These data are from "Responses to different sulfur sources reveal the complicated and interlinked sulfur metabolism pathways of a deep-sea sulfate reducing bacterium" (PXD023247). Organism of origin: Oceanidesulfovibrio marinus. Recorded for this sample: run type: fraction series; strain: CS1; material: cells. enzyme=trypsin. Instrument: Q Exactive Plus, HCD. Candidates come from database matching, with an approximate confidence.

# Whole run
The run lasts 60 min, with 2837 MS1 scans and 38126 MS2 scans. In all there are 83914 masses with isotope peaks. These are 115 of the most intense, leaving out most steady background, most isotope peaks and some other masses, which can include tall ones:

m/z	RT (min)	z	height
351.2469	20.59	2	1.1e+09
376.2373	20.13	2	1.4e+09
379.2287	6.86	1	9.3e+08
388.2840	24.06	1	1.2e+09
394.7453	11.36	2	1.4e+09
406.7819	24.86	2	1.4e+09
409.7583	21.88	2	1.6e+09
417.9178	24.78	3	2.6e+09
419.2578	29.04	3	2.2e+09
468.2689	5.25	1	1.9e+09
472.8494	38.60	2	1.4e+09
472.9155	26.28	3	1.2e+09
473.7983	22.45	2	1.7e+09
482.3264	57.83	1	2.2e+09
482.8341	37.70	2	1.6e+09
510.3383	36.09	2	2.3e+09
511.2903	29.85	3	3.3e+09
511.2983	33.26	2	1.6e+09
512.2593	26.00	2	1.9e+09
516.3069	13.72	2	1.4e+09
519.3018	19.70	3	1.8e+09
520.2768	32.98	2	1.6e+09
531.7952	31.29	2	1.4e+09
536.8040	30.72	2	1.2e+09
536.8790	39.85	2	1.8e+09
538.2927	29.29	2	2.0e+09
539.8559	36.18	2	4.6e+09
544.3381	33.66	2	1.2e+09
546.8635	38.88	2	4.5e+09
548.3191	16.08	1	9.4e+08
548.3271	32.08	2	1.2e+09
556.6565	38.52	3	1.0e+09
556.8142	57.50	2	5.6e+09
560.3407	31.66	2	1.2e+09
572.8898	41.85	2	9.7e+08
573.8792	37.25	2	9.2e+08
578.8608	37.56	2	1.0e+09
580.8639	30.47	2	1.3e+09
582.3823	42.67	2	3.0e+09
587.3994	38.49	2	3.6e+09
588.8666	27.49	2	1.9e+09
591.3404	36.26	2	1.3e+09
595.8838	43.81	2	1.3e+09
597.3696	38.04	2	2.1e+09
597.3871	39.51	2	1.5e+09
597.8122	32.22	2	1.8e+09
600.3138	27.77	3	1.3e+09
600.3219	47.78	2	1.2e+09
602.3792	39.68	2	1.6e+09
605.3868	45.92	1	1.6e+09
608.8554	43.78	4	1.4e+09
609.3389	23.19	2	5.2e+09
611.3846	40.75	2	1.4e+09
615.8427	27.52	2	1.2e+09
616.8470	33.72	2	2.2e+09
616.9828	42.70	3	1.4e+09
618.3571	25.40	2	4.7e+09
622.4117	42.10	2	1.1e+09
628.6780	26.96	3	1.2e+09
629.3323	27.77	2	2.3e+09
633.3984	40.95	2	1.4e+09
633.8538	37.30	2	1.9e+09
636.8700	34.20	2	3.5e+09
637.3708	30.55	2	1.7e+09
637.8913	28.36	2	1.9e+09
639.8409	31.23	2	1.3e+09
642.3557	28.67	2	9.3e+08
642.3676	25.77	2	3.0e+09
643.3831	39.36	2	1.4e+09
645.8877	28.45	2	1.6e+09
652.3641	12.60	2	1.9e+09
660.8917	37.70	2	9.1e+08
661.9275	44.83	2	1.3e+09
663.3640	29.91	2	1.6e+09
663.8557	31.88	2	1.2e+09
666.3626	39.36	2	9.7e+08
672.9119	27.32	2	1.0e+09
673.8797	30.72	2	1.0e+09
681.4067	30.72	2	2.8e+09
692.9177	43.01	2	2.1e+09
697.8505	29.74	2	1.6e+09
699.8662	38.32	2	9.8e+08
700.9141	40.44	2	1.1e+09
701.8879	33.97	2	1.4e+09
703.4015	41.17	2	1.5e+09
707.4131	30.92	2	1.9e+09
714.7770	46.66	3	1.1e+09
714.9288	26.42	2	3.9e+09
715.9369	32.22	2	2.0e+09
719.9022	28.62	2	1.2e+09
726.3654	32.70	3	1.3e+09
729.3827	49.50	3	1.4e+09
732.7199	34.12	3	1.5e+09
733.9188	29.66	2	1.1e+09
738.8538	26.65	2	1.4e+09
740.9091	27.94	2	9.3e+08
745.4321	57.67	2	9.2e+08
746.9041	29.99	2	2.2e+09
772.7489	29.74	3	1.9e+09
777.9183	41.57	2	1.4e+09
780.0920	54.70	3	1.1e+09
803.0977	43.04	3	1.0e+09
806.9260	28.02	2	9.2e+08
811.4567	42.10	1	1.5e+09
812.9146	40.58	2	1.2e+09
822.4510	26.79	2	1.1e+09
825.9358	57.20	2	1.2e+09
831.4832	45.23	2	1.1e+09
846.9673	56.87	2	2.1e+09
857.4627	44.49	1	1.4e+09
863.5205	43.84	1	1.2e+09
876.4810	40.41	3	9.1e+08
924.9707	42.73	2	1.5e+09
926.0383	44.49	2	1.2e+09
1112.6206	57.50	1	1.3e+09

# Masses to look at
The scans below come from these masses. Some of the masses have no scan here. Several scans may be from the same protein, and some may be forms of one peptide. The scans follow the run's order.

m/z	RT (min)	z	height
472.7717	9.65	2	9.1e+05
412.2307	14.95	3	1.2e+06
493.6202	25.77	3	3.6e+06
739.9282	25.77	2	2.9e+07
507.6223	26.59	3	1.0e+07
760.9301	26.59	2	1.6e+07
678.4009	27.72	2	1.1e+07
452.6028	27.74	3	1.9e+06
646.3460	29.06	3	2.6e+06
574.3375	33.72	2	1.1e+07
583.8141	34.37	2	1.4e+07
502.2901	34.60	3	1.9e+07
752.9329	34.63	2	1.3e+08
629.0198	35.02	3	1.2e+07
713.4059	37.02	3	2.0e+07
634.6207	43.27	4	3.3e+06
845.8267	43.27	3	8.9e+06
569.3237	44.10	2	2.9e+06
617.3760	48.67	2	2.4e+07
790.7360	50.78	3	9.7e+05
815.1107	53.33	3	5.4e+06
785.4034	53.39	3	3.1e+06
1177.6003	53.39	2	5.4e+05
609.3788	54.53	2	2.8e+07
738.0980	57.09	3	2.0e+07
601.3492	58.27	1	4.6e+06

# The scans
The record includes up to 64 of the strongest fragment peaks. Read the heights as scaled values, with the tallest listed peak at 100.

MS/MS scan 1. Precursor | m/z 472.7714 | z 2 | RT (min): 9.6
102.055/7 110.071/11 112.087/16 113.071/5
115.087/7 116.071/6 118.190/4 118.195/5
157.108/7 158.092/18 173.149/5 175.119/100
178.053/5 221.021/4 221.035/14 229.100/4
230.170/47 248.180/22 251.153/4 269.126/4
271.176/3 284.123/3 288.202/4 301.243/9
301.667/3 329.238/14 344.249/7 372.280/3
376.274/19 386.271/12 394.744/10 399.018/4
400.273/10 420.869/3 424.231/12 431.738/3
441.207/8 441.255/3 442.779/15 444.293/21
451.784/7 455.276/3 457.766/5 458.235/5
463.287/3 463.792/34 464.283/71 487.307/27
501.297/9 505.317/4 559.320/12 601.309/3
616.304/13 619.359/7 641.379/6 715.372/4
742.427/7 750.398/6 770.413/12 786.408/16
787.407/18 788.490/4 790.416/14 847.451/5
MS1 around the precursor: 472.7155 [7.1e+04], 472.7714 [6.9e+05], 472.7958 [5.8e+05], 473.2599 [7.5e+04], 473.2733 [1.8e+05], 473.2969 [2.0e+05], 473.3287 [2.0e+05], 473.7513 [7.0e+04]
Peak annotations:
immonium E	102.06
immonium R-NH3	112.09
y1-H2O	157.11
y1-NH3	158.09
y1	175.12
tag ion	230.17
internal-PGE	284.12
a1	301.24
b1	329.24
a2	372.28
b2	400.27
y4-NH3	441.21
y4	458.24
b3	487.31
y6	616.30
b5	641.38
Likeliest peptide: [+229.1629]-VASPGER, probability 70%; or another sequence or form, probability 30%
Source protein: Sigma-54-dependent Fis family transcriptional regulator (E8L03_17315, A0ABX6NLL5), if the peptide is right

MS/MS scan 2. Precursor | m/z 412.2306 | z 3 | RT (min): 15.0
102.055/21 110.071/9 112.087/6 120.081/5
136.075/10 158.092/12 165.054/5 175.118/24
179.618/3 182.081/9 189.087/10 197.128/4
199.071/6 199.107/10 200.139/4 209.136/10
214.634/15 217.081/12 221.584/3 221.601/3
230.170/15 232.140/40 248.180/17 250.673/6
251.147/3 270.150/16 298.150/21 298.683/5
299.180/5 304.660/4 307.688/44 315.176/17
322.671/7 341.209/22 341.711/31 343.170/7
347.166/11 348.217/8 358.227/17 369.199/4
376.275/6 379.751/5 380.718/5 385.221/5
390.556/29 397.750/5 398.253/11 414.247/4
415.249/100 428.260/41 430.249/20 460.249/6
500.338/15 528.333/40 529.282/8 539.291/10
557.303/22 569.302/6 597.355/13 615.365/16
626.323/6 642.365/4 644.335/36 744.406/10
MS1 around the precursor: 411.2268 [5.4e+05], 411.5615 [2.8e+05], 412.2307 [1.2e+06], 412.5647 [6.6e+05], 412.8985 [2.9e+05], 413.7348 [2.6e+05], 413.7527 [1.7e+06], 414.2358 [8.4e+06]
Peak annotations: no ion series assigned
Likeliest peptide: not identified

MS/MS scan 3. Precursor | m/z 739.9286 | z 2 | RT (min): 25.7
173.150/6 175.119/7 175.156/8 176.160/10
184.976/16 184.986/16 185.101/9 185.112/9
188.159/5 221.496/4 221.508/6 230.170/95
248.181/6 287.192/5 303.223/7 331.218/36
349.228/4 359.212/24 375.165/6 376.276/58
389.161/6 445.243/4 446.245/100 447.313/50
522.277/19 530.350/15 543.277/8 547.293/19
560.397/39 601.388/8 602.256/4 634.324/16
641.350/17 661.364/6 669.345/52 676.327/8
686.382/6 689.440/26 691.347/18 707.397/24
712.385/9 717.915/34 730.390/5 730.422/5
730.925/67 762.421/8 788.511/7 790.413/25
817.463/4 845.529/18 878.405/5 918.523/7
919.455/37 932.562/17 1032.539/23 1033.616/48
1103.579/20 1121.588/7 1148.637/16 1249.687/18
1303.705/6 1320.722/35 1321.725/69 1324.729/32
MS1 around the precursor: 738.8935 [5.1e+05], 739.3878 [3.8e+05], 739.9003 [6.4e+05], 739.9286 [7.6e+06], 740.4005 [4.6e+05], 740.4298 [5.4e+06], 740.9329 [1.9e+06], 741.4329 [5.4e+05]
Peak annotations:
tag ion	230.17
a1	303.22
b1	331.22
y1	376.28
b2	446.25
y2	447.31
b3	547.29
y3	560.40
b4	634.32
y4	689.44
b5	691.35
parent-H2O^2+	730.93
a6	762.42
y5	788.51
b6	790.41
y6	845.53
b7	919.46
y7	932.56
b8	1032.54
y8	1033.62
b9	1103.58
y9	1148.64
Likeliest peptide: [+229.1629]-TDTSGVEIAK[+229.1629], probability 99%
Source protein: Chemotaxis protein CheX (DQK91_15550, A0A6P1ZDF9)

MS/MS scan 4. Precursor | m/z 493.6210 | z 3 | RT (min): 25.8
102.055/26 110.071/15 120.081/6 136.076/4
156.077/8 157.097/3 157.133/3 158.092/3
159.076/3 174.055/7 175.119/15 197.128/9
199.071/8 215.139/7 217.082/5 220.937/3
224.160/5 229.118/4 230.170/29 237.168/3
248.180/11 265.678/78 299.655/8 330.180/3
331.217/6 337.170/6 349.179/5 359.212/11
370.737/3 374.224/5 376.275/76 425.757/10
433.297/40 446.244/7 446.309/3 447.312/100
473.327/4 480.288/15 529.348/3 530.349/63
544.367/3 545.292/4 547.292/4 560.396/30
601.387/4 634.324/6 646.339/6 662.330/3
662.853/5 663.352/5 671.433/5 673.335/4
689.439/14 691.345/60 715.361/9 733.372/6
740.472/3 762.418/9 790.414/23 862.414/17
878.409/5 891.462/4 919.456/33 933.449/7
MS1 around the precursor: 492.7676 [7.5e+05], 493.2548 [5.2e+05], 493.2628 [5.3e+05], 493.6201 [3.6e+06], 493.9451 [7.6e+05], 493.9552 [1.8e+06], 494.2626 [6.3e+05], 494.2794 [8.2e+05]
The same neutral mass as scan 3, in a different charge state and at about the same time. Shared peaks include scan 3's b4, b5, b6, b7, y1, y2, y3 and y4.
Peak annotations:
immonium E	102.06
internal-GV	157.10
internal-DT-H2O	199.07
internal-DT	217.08
y2^2+	224.16
internal-VE	229.12
tag ion	230.17
b1	331.22
y1	376.28
b2	446.24
y2	447.31
b3	547.29
y3	560.40
b4	634.32
a5	663.35
y4-H2O	671.43
b5-H2O	673.34
y4	689.44
b5	691.35
a6	762.42
b6	790.41
a7	891.46
b7	919.46
Likeliest peptide: [+229.1629]-TDTSGVEIAK[+229.1629], probability 99%
Source protein: Chemotaxis protein CheX (DQK91_15550, A0A6P1ZDF9)

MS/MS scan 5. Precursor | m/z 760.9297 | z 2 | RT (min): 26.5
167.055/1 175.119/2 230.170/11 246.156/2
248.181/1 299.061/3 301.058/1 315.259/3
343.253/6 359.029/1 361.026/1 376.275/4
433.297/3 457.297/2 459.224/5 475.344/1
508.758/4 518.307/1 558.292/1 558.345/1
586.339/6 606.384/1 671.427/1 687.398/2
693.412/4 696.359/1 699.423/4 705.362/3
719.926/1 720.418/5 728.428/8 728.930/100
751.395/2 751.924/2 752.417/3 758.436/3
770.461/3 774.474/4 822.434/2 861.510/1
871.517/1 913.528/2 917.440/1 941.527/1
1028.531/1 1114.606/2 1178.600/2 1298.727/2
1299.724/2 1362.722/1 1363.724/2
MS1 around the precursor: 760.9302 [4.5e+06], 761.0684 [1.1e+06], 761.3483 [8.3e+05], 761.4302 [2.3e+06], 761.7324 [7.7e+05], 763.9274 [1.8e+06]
Peak annotations:
tag ion	230.17
a1	315.26
b1	343.25
y1	376.28
y2	433.30
b2	457.30
a3	558.35
b3	586.34
a4	671.43
y5-CH4SO	687.40
b4	699.42
parent-CH4SO^2+	728.93
y5	751.40
parent-H2O^2+	751.92
parent-NH3^2+	752.42
y6-CH4SO	758.44
b5	770.46
y6	822.43
y7-CH4SO	871.52
a7	913.53
b7	941.53
y9-CH4SO	1114.61
y9	1178.60
Likeliest peptide: [+229.1629]-INEIAGNM[+15.9949]GK[+229.1629], probability 99%
Source protein: Diaminopimelate decarboxylase (lysA, A0ABX6NBZ9)

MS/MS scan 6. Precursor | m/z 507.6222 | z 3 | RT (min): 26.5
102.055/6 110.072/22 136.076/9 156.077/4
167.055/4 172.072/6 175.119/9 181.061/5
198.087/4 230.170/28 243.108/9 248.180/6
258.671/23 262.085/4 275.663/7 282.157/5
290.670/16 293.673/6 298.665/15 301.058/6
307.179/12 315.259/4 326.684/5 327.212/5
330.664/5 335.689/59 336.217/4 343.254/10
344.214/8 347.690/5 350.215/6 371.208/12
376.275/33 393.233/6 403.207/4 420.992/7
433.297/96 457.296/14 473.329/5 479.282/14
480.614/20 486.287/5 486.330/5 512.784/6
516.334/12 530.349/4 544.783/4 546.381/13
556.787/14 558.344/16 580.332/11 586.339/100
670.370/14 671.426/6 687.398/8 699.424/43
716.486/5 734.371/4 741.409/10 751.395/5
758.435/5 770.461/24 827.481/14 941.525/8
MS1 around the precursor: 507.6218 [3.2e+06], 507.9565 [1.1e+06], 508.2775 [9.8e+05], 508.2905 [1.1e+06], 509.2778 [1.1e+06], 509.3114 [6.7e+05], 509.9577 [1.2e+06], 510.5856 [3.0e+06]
Same neutral mass as scan 5, at another charge and at about the same time. The peaks in common include scan 5's b2, b3, b4, b5, b7, y1, y2 and y5.
Peak annotations:
immonium E	102.06
internal-GN	172.07
tag ion	230.17
internal-AGN	243.11
y3-CH4SO^2+	258.67
internal-NM[+15.9949]	262.09
y3-NH3^2+	282.16
y3^2+	290.67
a1	315.26
b1	343.25
y4^2+	347.69
y1	376.28
y6-NH3^2+	403.21
y2	433.30
b2	457.30
parent-CH4SO^3+	486.29
y3-CH4SO	516.33
a3	558.34
y3	580.33
b3	586.34
a4	671.43
y5-CH4SO	687.40
b4	699.42
y5-NH3	734.37
y5	751.40
y6-CH4SO	758.44
b5	770.46
b6	827.48
b7	941.53
Likeliest peptide: [+229.1629]-INEIAGNM[+15.9949]GK[+229.1629], probability 99%
Source protein: Diaminopimelate decarboxylase (lysA, A0ABX6NBZ9)

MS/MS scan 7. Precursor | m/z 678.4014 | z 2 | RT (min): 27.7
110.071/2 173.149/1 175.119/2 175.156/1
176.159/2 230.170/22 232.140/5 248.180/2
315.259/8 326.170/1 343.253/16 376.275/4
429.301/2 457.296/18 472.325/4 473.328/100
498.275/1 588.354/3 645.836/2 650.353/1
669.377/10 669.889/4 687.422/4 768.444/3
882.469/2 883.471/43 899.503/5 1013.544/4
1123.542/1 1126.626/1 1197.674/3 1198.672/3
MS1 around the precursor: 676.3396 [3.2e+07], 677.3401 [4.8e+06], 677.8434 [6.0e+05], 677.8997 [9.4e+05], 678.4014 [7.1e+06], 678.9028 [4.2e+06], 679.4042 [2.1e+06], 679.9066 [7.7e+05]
Peak annotations:
tag ion	230.17
a1	315.26
b1	343.25
y1	376.28
a2	429.30
b2	457.30
y2	473.33
y7-H2O^2+	498.28
y3	588.35
b4	669.38
parent-NH3^2+	669.89
y4	687.42
b5	768.44
y6-NH3	882.47
b6	883.47
y6	899.50
y7	1013.54
Likeliest peptide: [+229.1629]-INPDVDPK[+229.1629], probability 99%
Source protein: Diaminopimelate decarboxylase (lysA, A0ABX6NBZ9)

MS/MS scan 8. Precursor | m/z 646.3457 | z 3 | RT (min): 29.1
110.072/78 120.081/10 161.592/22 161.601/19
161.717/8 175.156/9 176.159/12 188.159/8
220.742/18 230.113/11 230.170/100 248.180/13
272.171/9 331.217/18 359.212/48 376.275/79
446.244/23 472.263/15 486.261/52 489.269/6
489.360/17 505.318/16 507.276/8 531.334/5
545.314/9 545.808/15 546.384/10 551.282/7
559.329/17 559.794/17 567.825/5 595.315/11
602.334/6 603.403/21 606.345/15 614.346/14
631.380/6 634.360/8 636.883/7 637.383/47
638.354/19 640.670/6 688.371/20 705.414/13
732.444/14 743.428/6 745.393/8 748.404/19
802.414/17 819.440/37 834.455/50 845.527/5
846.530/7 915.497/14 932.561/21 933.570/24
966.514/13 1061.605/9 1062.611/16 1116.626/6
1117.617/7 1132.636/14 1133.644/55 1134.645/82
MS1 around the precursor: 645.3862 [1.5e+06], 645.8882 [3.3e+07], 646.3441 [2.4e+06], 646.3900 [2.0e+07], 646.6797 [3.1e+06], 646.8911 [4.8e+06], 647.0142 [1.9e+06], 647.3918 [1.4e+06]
Peak annotations:
immonium H	110.07
immonium F	120.08
tag ion	230.17
y1	376.28
b6^2+	486.26
b2-H2O	489.27
y2	505.32
b2	507.28
b7-NH3^2+	551.28
b7^2+	559.79
b8^2+	595.32
b3	606.35
y3	634.36
parent-NH3^3+	640.67
b4	705.41
y4	748.40
y5-NH3	802.41
y5	819.44
b5	834.46
y6	966.51
Likeliest peptide: [+229.1629]-NYVVEHFANEEK[+229.1629], probability 99%
Source protein: Bacteriohemerythrin (E8L03_16190, A0ABX6NL59)
Another precursor seems to contribute: [+229.1629]-ESLADGIK[+229.1629]/2 at m/z 645.89, with b2 446.24, y2 489.36, y3 546.38, b3 559.33, y5 732.44, b5 745.39, y6 845.53, b7 915.50, y7 932.56

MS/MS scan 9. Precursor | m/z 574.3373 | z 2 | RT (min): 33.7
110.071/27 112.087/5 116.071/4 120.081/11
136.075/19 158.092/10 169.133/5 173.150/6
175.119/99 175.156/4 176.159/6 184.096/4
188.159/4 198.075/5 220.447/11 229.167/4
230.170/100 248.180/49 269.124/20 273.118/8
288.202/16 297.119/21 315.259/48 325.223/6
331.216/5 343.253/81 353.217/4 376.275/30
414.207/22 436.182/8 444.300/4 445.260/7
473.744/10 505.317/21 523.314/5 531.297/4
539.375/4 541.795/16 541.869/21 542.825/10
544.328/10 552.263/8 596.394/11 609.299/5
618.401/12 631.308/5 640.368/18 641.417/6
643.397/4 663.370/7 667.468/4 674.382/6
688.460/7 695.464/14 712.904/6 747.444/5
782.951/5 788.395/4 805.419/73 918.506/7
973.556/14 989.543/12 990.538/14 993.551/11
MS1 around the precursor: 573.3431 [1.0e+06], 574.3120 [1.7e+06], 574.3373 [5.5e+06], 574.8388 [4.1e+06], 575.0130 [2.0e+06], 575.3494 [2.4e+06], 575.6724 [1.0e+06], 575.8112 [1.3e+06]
Peak annotations:
immonium R-NH3	112.09
immonium Y	136.08
y1-NH3	158.09
y1	175.12
tag ion	230.17
y2-NH3	273.12
a1	315.26
b1	343.25
internal-PVGV	353.22
y3-NH3	436.18
b3	539.38
b4	596.39
y5	609.30
internal-PVGVYD	631.31
a5	667.47
b5	695.46
y7-NH3	788.40
y7	805.42
b7	973.56
Likeliest peptide: [+229.1629]-LPVGVYDR, probability 98%
Source protein: TRAP transporter small permease (E8L03_07485, A0ABX6NDU7)

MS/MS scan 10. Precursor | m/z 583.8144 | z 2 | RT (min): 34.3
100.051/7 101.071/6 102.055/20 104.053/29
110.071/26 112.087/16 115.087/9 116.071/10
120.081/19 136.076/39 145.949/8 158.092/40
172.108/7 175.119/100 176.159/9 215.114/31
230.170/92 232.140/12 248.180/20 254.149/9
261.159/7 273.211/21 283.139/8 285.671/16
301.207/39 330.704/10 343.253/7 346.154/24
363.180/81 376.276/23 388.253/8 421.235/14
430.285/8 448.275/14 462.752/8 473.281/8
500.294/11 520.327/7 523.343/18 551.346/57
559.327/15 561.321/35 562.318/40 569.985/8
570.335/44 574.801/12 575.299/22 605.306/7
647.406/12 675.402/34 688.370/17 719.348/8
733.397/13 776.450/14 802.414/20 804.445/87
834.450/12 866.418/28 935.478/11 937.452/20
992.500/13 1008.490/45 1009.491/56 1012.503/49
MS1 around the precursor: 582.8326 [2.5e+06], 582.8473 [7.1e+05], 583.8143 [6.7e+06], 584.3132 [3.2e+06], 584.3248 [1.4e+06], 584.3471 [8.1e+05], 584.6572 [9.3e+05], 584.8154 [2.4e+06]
Peak annotations:
immonium E	102.06
immonium M	104.05
immonium R-NH3	112.09
immonium F	120.08
y1-NH3	158.09
y1	175.12
y2-NH3	215.11
tag ion	230.17
y2	232.14
a1	273.21
b1	301.21
y3-NH3	346.15
y3	363.18
b2	448.28
b3	562.32
parent-H2O^2+	574.80
parent-NH3^2+	575.30
y5	605.31
a4	647.41
b4	675.40
y6	719.35
a5	776.45
b5	804.45
y7	866.42
b6	935.48
b7	992.50
Likeliest peptide: [+229.1629]-AFNLEMGR, probability 99%
Source protein: Sigma-54-dependent Fis family transcriptional regulator (E8L03_17315, A0ABX6NLL5)
Another precursor seems to contribute: [+229.1629]-SIEENLTYPGQIR/3 at m/z 583.65, with b2 430.29, y4 473.28, b3 559.33, y5 570.34, b4 688.37, y6 733.40, b5 802.41, y7 834.45

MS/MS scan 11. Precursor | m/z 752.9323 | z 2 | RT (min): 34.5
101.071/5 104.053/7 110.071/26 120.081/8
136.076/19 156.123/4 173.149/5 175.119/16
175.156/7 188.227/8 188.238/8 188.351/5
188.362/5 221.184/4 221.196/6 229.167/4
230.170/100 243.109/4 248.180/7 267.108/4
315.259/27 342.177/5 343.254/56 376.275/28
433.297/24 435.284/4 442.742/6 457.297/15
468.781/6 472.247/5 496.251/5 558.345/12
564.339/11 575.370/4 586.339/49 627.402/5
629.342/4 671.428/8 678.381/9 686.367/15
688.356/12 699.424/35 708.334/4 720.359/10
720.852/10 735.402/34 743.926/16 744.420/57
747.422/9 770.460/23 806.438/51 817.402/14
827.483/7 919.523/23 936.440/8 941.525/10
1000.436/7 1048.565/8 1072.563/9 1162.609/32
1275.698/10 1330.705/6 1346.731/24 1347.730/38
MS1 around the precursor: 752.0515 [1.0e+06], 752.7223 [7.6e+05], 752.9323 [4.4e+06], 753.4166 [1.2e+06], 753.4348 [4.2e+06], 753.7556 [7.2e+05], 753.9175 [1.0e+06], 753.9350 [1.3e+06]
Against scan 6, this peptide measures about 15.99 Da lighter. Recurring here: scan 6's b2, b3, b4, b5, b6, b7, y1 and y2. Moved by the same mass: scan 6's y3 to 564.34, y5 to 735.40.
Peak annotations:
immonium M	104.05
tag ion	230.17
internal-AGN	243.11
a1	315.26
b1	343.25
y1	376.28
y2	433.30
b2	457.30
a3	558.35
y3	564.34
b3	586.34
a4	671.43
y4	678.38
b4	699.42
y5	735.40
parent-H2O^2+	743.93
parent-NH3^2+	744.42
b5	770.46
y6	806.44
b6	827.48
y7	919.52
b7	941.53
y8	1048.57
b8	1072.56
y9	1162.61
Likeliest peptide: [+229.1629]-INEIAGNMGK[+229.1629], probability 99%
Source protein: Diaminopimelate decarboxylase (lysA, A0ABX6NBZ9)

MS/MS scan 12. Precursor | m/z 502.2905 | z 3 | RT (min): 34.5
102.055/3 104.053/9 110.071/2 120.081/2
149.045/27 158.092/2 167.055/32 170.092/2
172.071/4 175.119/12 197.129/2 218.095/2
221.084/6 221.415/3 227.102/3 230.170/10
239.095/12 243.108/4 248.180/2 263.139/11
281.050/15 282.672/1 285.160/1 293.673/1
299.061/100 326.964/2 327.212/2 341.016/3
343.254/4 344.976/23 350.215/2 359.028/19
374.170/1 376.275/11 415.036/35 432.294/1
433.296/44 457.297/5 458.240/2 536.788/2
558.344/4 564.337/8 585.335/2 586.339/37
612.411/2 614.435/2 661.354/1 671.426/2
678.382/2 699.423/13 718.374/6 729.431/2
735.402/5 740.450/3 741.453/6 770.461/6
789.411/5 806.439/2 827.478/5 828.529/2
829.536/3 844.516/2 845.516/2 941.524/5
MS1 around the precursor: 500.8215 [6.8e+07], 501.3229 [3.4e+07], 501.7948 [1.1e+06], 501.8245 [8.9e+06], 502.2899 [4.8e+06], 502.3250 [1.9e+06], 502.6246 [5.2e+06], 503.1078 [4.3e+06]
Same neutral mass as scan 11, in a different charge state and at about the same time. Shared peaks include scan 11's b6, b7, y1, y2, y3, y4, y5 and y6.
Peak annotations:
immonium E	102.06
immonium M	104.05
tag ion	230.17
internal-AGN	243.11
y3^2+	282.67
b1	343.25
y1	376.28
y2	433.30
b2	457.30
a3	558.34
y3	564.34
b3	586.34
y4-NH3	661.35
a4	671.43
y4	678.38
b4	699.42
y5-NH3	718.37
y5	735.40
b5	770.46
y6-NH3	789.41
y6	806.44
b6	827.48
b7	941.52
Likeliest peptide: [+229.1629]-INEIAGNMGK[+229.1629], probability 99%
Source protein: Diaminopimelate decarboxylase (lysA, A0ABX6NBZ9)

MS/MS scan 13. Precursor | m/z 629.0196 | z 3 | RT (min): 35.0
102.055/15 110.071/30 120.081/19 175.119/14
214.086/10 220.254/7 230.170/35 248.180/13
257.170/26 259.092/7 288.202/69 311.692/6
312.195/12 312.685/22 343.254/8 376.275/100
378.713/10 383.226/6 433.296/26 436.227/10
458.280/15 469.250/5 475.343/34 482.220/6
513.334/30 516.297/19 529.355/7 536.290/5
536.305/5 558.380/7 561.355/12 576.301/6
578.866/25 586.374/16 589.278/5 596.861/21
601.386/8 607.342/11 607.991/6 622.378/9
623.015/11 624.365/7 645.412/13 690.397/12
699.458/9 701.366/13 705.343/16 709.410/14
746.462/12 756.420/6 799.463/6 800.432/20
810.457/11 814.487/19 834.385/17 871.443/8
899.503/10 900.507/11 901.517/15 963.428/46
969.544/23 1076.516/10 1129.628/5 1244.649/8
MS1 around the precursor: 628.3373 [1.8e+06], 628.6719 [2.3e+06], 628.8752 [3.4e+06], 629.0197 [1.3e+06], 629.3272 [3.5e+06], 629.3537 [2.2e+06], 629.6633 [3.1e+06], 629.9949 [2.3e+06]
Peak annotations:
immonium H	110.07
tag ion	230.17
y2^2+	257.17
y3-NH3^2+	312.69
b1	343.25
y1	376.28
y4^2+	378.71
y5^2+	436.23
y2	513.33
b3	529.36
y7^2+	536.29
a4	558.38
b4	586.37
parent-H2O^3+	623.02
y3-NH3	624.37
b5	699.46
y4	756.42
b6	814.49
y5	871.44
b7	901.52
b9	1129.63
b10	1244.65
Likeliest peptide: [+229.1629]-LSVGIDSIDDQHK[+229.1629], probability 99%
Source protein: Bacteriohemerythrin (E8L03_16190, A0ABX6NL59)
Another precursor seems to contribute: [+229.1629]-NMTEEEITSM[+15.9949]VK[+229.1629]/3 at m/z 629.33, with y2 475.34, b3 576.30, y3 622.38, b4 705.34, y4 709.41, y5 810.46, b5 834.39, b6 963.43, b7 1076.52

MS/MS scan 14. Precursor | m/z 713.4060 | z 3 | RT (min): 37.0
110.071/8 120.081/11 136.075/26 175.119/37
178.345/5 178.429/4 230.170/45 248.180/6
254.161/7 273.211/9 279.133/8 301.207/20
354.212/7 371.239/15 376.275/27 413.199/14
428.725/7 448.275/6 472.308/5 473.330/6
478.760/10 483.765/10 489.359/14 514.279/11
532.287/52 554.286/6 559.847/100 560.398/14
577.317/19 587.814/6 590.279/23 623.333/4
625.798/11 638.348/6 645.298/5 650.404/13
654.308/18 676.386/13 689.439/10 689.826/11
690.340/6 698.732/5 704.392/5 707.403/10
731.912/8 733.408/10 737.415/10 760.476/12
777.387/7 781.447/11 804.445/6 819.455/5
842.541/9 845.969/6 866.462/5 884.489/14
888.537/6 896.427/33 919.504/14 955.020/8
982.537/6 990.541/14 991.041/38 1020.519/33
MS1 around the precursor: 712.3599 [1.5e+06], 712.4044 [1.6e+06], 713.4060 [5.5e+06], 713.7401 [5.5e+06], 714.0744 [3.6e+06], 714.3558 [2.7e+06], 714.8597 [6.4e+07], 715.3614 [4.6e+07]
Peak annotations:
immonium F	120.08
immonium Y	136.08
y1	175.12
tag ion	230.17
a1	273.21
b1	301.21
y3-NH3	354.21
y3	371.24
b2	448.28
internal-NK[+229.1629]	472.31
y7^2+	559.85
b3	577.32
b4	676.39
parent-H2O^3+	707.40
y11^2+	731.91
b5	733.41
y12^2+	781.45
b6	804.45
y5	842.54
y13^2+	845.97
b12^2+	884.49
y14^2+	919.50
b8	1020.52
Likeliest peptide: [+229.1629]-AFEVGATDYINK[+229.1629]PVR, probability 99%
Source protein: diguanylate cyclase (DQK91_08335, A0A6P1ZHD6)

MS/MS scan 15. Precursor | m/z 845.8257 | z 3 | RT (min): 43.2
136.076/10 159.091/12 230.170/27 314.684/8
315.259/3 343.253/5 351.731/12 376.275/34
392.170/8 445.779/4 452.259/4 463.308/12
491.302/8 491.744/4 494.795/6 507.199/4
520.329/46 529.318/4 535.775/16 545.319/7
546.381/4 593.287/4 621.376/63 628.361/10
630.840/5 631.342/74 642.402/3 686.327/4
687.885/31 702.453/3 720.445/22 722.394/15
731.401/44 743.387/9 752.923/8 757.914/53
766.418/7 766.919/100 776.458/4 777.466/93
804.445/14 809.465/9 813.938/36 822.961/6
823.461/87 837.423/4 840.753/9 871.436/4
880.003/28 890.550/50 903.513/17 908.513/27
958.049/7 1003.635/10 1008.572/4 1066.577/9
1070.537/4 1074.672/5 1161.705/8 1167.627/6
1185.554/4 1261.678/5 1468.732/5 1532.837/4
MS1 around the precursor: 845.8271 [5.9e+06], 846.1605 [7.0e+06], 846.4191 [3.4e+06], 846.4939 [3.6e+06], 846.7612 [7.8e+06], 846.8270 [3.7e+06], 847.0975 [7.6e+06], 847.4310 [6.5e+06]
Peak annotations:
tag ion	230.17
b2^2+	351.73
y1	376.28
y7^2+	445.78
y2	463.31
b5^2+	494.80
y3	520.33
b6^2+	545.32
y4	621.38
b8^2+	631.34
b9^2+	687.89
b2	702.45
y5	720.45
b10-H2O^2+	722.39
b10^2+	731.40
b11-H2O^2+	757.91
b11^2+	766.92
y6	777.47
b12^2+	823.46
b13^2+	880.00
y7	890.55
b14^2+	908.51
b15^2+	958.05
y8	1003.64
b16^2+	1008.57
y9	1074.67
y10	1161.71
b8	1261.68
b11	1532.84
Likeliest peptide: [+229.1629]-K[+229.1629]DNTATGDISAIIGVTGSK[+229.1629], probability 99%
Source protein: Chemotaxis protein CheX (DQK91_15550, A0A6P1ZDF9)

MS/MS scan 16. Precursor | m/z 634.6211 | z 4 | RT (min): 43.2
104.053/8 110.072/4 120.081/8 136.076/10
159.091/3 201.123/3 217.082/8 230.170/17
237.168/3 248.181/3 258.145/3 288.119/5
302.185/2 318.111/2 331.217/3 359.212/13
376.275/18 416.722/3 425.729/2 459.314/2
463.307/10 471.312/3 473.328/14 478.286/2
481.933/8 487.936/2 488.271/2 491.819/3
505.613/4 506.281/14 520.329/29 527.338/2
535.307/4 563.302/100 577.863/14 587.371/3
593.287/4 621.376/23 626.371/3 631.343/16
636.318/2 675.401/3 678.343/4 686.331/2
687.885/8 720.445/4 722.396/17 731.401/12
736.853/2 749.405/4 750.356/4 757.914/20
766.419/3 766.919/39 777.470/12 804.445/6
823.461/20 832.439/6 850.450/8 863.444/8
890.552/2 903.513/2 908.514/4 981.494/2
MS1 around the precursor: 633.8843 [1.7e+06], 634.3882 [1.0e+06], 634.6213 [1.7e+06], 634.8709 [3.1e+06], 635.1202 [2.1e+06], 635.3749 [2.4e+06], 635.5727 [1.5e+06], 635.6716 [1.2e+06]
The same neutral mass as scan 15, in a different charge state and at about the same time. Shared peaks include that scan's b14^2+, y1, y2, y3, y4, y5, y6 and y7.
Peak annotations:
internal-IS	201.12
tag ion	230.17
internal-GVT	258.15
y4-H2O^2+	302.19
y1	376.28
y2	463.31
y3	520.33
y4	621.38
b8^2+	631.34
b9^2+	687.89
y5	720.45
b10-H2O^2+	722.40
b10^2+	731.40
b11-H2O^2+	757.91
b11^2+	766.92
y6	777.47
b12^2+	823.46
y7	890.55
b14^2+	908.51
Likeliest peptide: [+229.1629]-K[+229.1629]DNTATGDISAIIGVTGSK[+229.1629], probability 99%
Source protein: Chemotaxis protein CheX (DQK91_15550, A0A6P1ZDF9)

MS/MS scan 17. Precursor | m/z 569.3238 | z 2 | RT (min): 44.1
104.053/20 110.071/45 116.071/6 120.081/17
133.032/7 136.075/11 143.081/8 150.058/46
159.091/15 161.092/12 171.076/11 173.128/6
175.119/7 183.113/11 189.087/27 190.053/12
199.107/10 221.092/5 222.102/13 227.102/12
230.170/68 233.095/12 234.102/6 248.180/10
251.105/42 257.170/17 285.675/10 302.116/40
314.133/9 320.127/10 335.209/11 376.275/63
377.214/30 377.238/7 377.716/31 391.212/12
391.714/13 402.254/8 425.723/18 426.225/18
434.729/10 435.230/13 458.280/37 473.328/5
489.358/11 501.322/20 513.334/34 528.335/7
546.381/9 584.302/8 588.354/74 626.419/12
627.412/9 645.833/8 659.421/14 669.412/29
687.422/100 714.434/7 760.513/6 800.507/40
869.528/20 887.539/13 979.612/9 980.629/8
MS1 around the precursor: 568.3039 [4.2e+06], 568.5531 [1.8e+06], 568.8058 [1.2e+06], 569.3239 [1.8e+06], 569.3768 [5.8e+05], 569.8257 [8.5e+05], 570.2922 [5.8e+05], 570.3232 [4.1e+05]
Peak annotations:
immonium M	104.05
y1	150.06
tag ion	230.17
y2-H2O	233.10
y2	251.11
y3-H2O	320.13
b2	402.25
a3	473.33
b3	501.32
b4	588.35
b5-H2O	669.41
b5	687.42
b6	800.51
b7-H2O	869.53
b7	887.54
Likeliest peptide: [+229.1629]-ATVSVLSTM, probability 99%
Source protein: Chemotaxis protein CheX (DQK91_15550, A0A6P1ZDF9)

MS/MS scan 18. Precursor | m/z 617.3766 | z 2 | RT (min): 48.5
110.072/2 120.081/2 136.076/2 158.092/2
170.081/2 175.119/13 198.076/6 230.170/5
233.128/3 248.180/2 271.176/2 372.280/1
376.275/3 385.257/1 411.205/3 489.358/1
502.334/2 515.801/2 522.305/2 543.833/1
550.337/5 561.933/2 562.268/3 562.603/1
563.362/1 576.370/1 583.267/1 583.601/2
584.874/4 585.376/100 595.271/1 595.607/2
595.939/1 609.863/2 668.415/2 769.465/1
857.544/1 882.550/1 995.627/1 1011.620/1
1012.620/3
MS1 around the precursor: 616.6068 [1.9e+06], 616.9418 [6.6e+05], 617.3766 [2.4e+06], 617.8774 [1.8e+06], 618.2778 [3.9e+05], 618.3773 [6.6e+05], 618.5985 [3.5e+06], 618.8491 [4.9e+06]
Peak annotations:
y1-NH3	158.09
y1	175.12
tag ion	230.17
y2-NH3	271.18
y4	502.33
parent-CH4SO^2+	585.38
b4-CH4SO	668.42
b5-CH4SO	769.47
y7	857.54
b6-CH4SO	882.55
Likeliest peptide: [+229.1629]-M[+15.9949]LLETILR, probability 90%
Source protein: diguanylate cyclase (DQK91_08335, A0A6P1ZHD6)

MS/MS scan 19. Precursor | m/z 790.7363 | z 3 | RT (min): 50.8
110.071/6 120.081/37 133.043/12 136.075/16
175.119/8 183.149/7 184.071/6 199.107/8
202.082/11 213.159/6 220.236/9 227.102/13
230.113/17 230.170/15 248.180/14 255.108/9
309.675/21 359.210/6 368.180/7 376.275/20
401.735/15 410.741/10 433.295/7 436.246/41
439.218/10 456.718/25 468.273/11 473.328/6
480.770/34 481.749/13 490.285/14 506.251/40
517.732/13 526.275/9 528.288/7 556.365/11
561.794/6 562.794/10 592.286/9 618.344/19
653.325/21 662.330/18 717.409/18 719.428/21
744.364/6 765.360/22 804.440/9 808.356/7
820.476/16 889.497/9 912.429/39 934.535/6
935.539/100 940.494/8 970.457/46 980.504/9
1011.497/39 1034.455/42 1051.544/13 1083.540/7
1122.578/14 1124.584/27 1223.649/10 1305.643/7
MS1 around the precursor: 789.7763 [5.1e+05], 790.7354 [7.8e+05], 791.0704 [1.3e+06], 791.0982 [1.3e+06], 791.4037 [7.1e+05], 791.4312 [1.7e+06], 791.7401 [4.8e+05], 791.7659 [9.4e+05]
Peak annotations:
immonium F	120.08
immonium Y	136.08
y1	175.12
tag ion	230.17
y10^2+	517.73
y6-CH4SO	528.29
y6	592.29
y8-CH4SO	744.36
b5	765.36
y8	808.36
b6	912.43
y10-CH4SO	970.46
b7	1011.50
y10	1034.46
y11-CH4SO	1083.54
b8	1124.58
b9	1223.65
Likeliest peptide: [+229.1629]-YGGEEFVLVLPETDAAGAM[+15.9949]R, probability 90%
Source protein: diguanylate cyclase (DQK91_08335, A0A6P1ZHD6)

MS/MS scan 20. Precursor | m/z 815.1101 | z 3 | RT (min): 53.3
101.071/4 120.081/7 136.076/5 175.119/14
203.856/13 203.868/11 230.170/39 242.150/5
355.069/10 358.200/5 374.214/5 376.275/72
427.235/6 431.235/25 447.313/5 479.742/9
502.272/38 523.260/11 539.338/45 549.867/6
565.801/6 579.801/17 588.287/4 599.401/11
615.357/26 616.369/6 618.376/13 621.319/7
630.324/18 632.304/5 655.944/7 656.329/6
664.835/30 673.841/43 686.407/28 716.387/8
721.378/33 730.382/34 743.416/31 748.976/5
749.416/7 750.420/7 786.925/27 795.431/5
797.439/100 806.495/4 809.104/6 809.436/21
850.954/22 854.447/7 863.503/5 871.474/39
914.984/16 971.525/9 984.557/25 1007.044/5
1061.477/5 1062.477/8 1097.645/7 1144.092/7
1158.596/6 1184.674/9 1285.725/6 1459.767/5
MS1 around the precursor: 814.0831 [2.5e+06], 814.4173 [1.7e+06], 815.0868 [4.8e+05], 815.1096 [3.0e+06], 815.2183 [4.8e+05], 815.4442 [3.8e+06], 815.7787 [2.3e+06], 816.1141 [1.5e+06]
Peak annotations:
immonium Q	101.07
y1	175.12
tag ion	230.17
internal-LQ	242.15
b4^2+	358.20
y4	374.21
y5	431.24
b6^2+	479.74
y6	502.27
b7^2+	523.26
b8^2+	579.80
y7	615.36
b9-H2O^2+	621.32
b9^2+	630.32
b10-H2O^2+	664.84
b10^2+	673.84
b11-H2O^2+	721.38
b11^2+	730.38
y8	743.42
b12^2+	786.93
parent-H2O^3+	809.10
parent-NH3^3+	809.44
b13^2+	850.95
y9-NH3	854.45
y9	871.47
b14^2+	914.98
b15^2+	971.53
y10	984.56
b16^2+	1007.04
y11	1097.65
b8	1158.60
y12	1184.67
y13	1285.73
b11	1459.77
Likeliest peptide: [+229.1629]-AREENESLTSLLQQLAGGAAR, probability 99%
Source protein: Bacteriohemerythrin (E8L03_16190, A0ABX6NL59)

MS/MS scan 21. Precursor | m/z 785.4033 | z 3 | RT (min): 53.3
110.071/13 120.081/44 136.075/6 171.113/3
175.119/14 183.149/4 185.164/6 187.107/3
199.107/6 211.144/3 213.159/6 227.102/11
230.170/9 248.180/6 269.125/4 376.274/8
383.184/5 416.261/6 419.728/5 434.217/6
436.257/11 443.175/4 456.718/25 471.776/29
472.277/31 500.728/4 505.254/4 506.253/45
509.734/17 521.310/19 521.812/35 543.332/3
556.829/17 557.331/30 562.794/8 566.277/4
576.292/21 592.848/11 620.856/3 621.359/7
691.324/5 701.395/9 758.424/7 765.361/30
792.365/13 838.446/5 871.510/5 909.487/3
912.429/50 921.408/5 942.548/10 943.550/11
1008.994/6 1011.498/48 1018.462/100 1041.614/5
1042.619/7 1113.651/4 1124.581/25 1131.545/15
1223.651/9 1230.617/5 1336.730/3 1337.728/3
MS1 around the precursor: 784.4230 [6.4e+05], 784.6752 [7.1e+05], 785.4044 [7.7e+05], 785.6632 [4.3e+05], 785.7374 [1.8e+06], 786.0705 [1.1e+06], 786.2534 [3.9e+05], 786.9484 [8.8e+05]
Compared with scan 19, this peptide measures about 16.00 Da lighter. The peaks in common include that scan's b5, b6, b7, b8, b9 and y1. Moved by the same mass, divided by the ion's charge: that scan's y6 to 576.29, y8 to 792.37, y10 to 1018.46, y10^2+ to 509.73.
Peak annotations:
immonium F	120.08
immonium Y	136.08
y1	175.12
internal-LP-CO	183.15
internal-VL-CO	185.16
internal-PE-CO	199.11
internal-LP	211.14
internal-VL	213.16
internal-PE	227.10
tag ion	230.17
y4	434.22
internal-PETD	443.18
y10-H2O^2+	500.73
y5	505.25
y10^2+	509.73
y11^2+	566.28
y6	576.29
y7	691.32
b5	765.36
y8	792.37
b6	912.43
y9	921.41
b7	1011.50
y10	1018.46
b8	1124.58
y11	1131.55
b9	1223.65
y12	1230.62
b10	1336.73
b10 isotope	1337.73
Likeliest peptide: [+229.1629]-YGGEEFVLVLPETDAAGAMR, probability 99%
Source protein: diguanylate cyclase (DQK91_08335, A0A6P1ZHD6)

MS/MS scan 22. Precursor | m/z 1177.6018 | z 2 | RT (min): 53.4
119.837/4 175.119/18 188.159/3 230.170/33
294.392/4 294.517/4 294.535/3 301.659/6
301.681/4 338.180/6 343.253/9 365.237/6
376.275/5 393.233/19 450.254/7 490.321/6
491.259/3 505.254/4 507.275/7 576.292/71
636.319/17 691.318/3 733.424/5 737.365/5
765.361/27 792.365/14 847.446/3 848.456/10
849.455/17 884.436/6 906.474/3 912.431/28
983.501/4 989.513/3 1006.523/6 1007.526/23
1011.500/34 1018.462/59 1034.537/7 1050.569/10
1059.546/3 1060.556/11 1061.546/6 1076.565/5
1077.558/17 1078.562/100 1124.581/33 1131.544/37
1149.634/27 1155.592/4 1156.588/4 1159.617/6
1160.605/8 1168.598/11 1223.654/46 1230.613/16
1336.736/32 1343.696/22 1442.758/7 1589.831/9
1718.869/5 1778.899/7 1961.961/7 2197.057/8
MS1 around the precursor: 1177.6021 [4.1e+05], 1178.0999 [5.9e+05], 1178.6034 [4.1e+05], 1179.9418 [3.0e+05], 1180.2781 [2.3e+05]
The same neutral mass as scan 21, in a different charge state and at about the same time. Recurring here: that scan's y1, y5, y6, y7, y8, y10, y11 and y12.
Peak annotations:
y1	175.12
tag ion	230.17
a1	365.24
b1	393.23
b2	450.25
y5	505.25
b3	507.28
y6	576.29
b4	636.32
y7	691.32
a5	737.37
b5	765.36
y8	792.37
a6	884.44
b6	912.43
a7	983.50
b7	1011.50
y10	1018.46
b8	1124.58
y11	1131.54
parent-H2O^2+	1168.60
b9	1223.65
y12	1230.61
b10	1336.74
y13	1343.70
y14	1442.76
y15	1589.83
y16	1718.87
b14	1778.90
y19	1961.96
Likeliest peptide: [+229.1629]-YGGEEFVLVLPETDAAGAMR, probability 99%
Source protein: diguanylate cyclase (DQK91_08335, A0A6P1ZHD6)

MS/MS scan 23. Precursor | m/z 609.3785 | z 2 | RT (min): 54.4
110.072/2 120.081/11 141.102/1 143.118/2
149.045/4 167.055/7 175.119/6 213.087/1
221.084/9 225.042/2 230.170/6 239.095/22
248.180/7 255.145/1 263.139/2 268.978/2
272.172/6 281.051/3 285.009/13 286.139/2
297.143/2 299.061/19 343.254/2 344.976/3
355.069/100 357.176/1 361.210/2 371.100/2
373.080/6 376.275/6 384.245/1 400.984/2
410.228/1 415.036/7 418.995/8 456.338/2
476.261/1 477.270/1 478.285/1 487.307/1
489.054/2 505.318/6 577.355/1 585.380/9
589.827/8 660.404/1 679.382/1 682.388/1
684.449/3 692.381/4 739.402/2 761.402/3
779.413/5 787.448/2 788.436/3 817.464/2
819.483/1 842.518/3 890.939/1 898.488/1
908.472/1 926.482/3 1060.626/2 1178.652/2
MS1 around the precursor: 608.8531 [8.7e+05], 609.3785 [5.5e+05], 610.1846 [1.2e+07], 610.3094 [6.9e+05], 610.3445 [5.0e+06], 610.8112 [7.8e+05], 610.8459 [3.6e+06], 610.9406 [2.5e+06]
Peak annotations:
y1	175.12
tag ion	230.17
b1	361.21
b5	817.46
Likeliest peptide: [+229.1629]-MLLETILR, probability 90%
Source protein: diguanylate cyclase (DQK91_08335, A0A6P1ZHD6)

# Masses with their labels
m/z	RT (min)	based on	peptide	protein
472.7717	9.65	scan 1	[+229.1629]-VASPGER (uncertain)	Sigma-54-dependent Fis family transcriptional regulator (A0ABX6NLL5), if the peptide is right
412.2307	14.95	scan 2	no label	-
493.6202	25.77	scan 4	[+229.1629]-TDTSGVEIAK[+229.1629]	Chemotaxis protein CheX (A0A6P1ZDF9)
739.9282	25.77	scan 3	[+229.1629]-TDTSGVEIAK[+229.1629]	Chemotaxis protein CheX (A0A6P1ZDF9)
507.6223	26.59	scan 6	[+229.1629]-INEIAGNM[+15.9949]GK[+229.1629]	lysA
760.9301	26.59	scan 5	[+229.1629]-INEIAGNM[+15.9949]GK[+229.1629]	lysA
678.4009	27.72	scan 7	[+229.1629]-INPDVDPK[+229.1629]	lysA
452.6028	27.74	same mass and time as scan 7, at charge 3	[+229.1629]-INPDVDPK[+229.1629]	lysA
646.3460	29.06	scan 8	[+229.1629]-NYVVEHFANEEK[+229.1629]	Bacteriohemerythrin (A0ABX6NL59)
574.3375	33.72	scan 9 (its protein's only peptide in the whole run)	[+229.1629]-LPVGVYDR	TRAP transporter small permease (A0ABX6NDU7) (rests on one peptide)
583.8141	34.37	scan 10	[+229.1629]-AFNLEMGR	Sigma-54-dependent Fis family transcriptional regulator (A0ABX6NLL5)
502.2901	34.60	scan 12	[+229.1629]-INEIAGNMGK[+229.1629]	lysA
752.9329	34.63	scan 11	[+229.1629]-INEIAGNMGK[+229.1629]	lysA
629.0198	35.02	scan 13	[+229.1629]-LSVGIDSIDDQHK[+229.1629]	Bacteriohemerythrin (A0ABX6NL59)
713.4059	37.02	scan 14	[+229.1629]-AFEVGATDYINK[+229.1629]PVR	diguanylate cyclase (A0A6P1ZHD6)
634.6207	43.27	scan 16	[+229.1629]-K[+229.1629]DNTATGDISAIIGVTGSK[+229.1629]	Chemotaxis protein CheX (A0A6P1ZDF9)
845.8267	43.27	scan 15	[+229.1629]-K[+229.1629]DNTATGDISAIIGVTGSK[+229.1629]	Chemotaxis protein CheX (A0A6P1ZDF9)
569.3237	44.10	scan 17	[+229.1629]-ATVSVLSTM	Chemotaxis protein CheX (A0A6P1ZDF9)
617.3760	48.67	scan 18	[+229.1629]-M[+15.9949]LLETILR	diguanylate cyclase (A0A6P1ZHD6)
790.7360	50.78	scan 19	[+229.1629]-YGGEEFVLVLPETDAAGAM[+15.9949]R	diguanylate cyclase (A0A6P1ZHD6)
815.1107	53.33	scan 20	[+229.1629]-AREENESLTSLLQQLAGGAAR	Bacteriohemerythrin (A0ABX6NL59)
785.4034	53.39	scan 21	[+229.1629]-YGGEEFVLVLPETDAAGAMR	diguanylate cyclase (A0A6P1ZHD6)
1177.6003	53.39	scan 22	[+229.1629]-YGGEEFVLVLPETDAAGAMR	diguanylate cyclase (A0A6P1ZHD6)
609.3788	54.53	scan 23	[+229.1629]-MLLETILR	diguanylate cyclase (A0A6P1ZHD6)
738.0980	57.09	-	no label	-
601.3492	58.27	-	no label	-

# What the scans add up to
- Scans 3, 4, 15, 16 and 17: 3 peptides of Chemotaxis protein CheX (DQK91_15550, A0A6P1ZDF9). These scans cover residues 2-11, 16-24 and 38-56 of its 156 residues.
- Scans 5, 6, 7, 11 and 12: 2 peptides of Diaminopimelate decarboxylase (lysA, A0ABX6NBZ9). These scans cover residues 133-142 and 150-157 of its 418 residues.
- Scans 8, 13 and 20: 3 peptides of Bacteriohemerythrin (E8L03_16190, A0ABX6NL59). These scans cover residues 94-114, 413-425 and 456-467 of its 538 residues.
- Scans 14, 18, 19, 21, 22 and 23: 3 peptides of diguanylate cyclase (DQK91_08335, A0A6P1ZHD6). These scans cover residues 23-30, 109-123 and 241-260 of its 327 residues.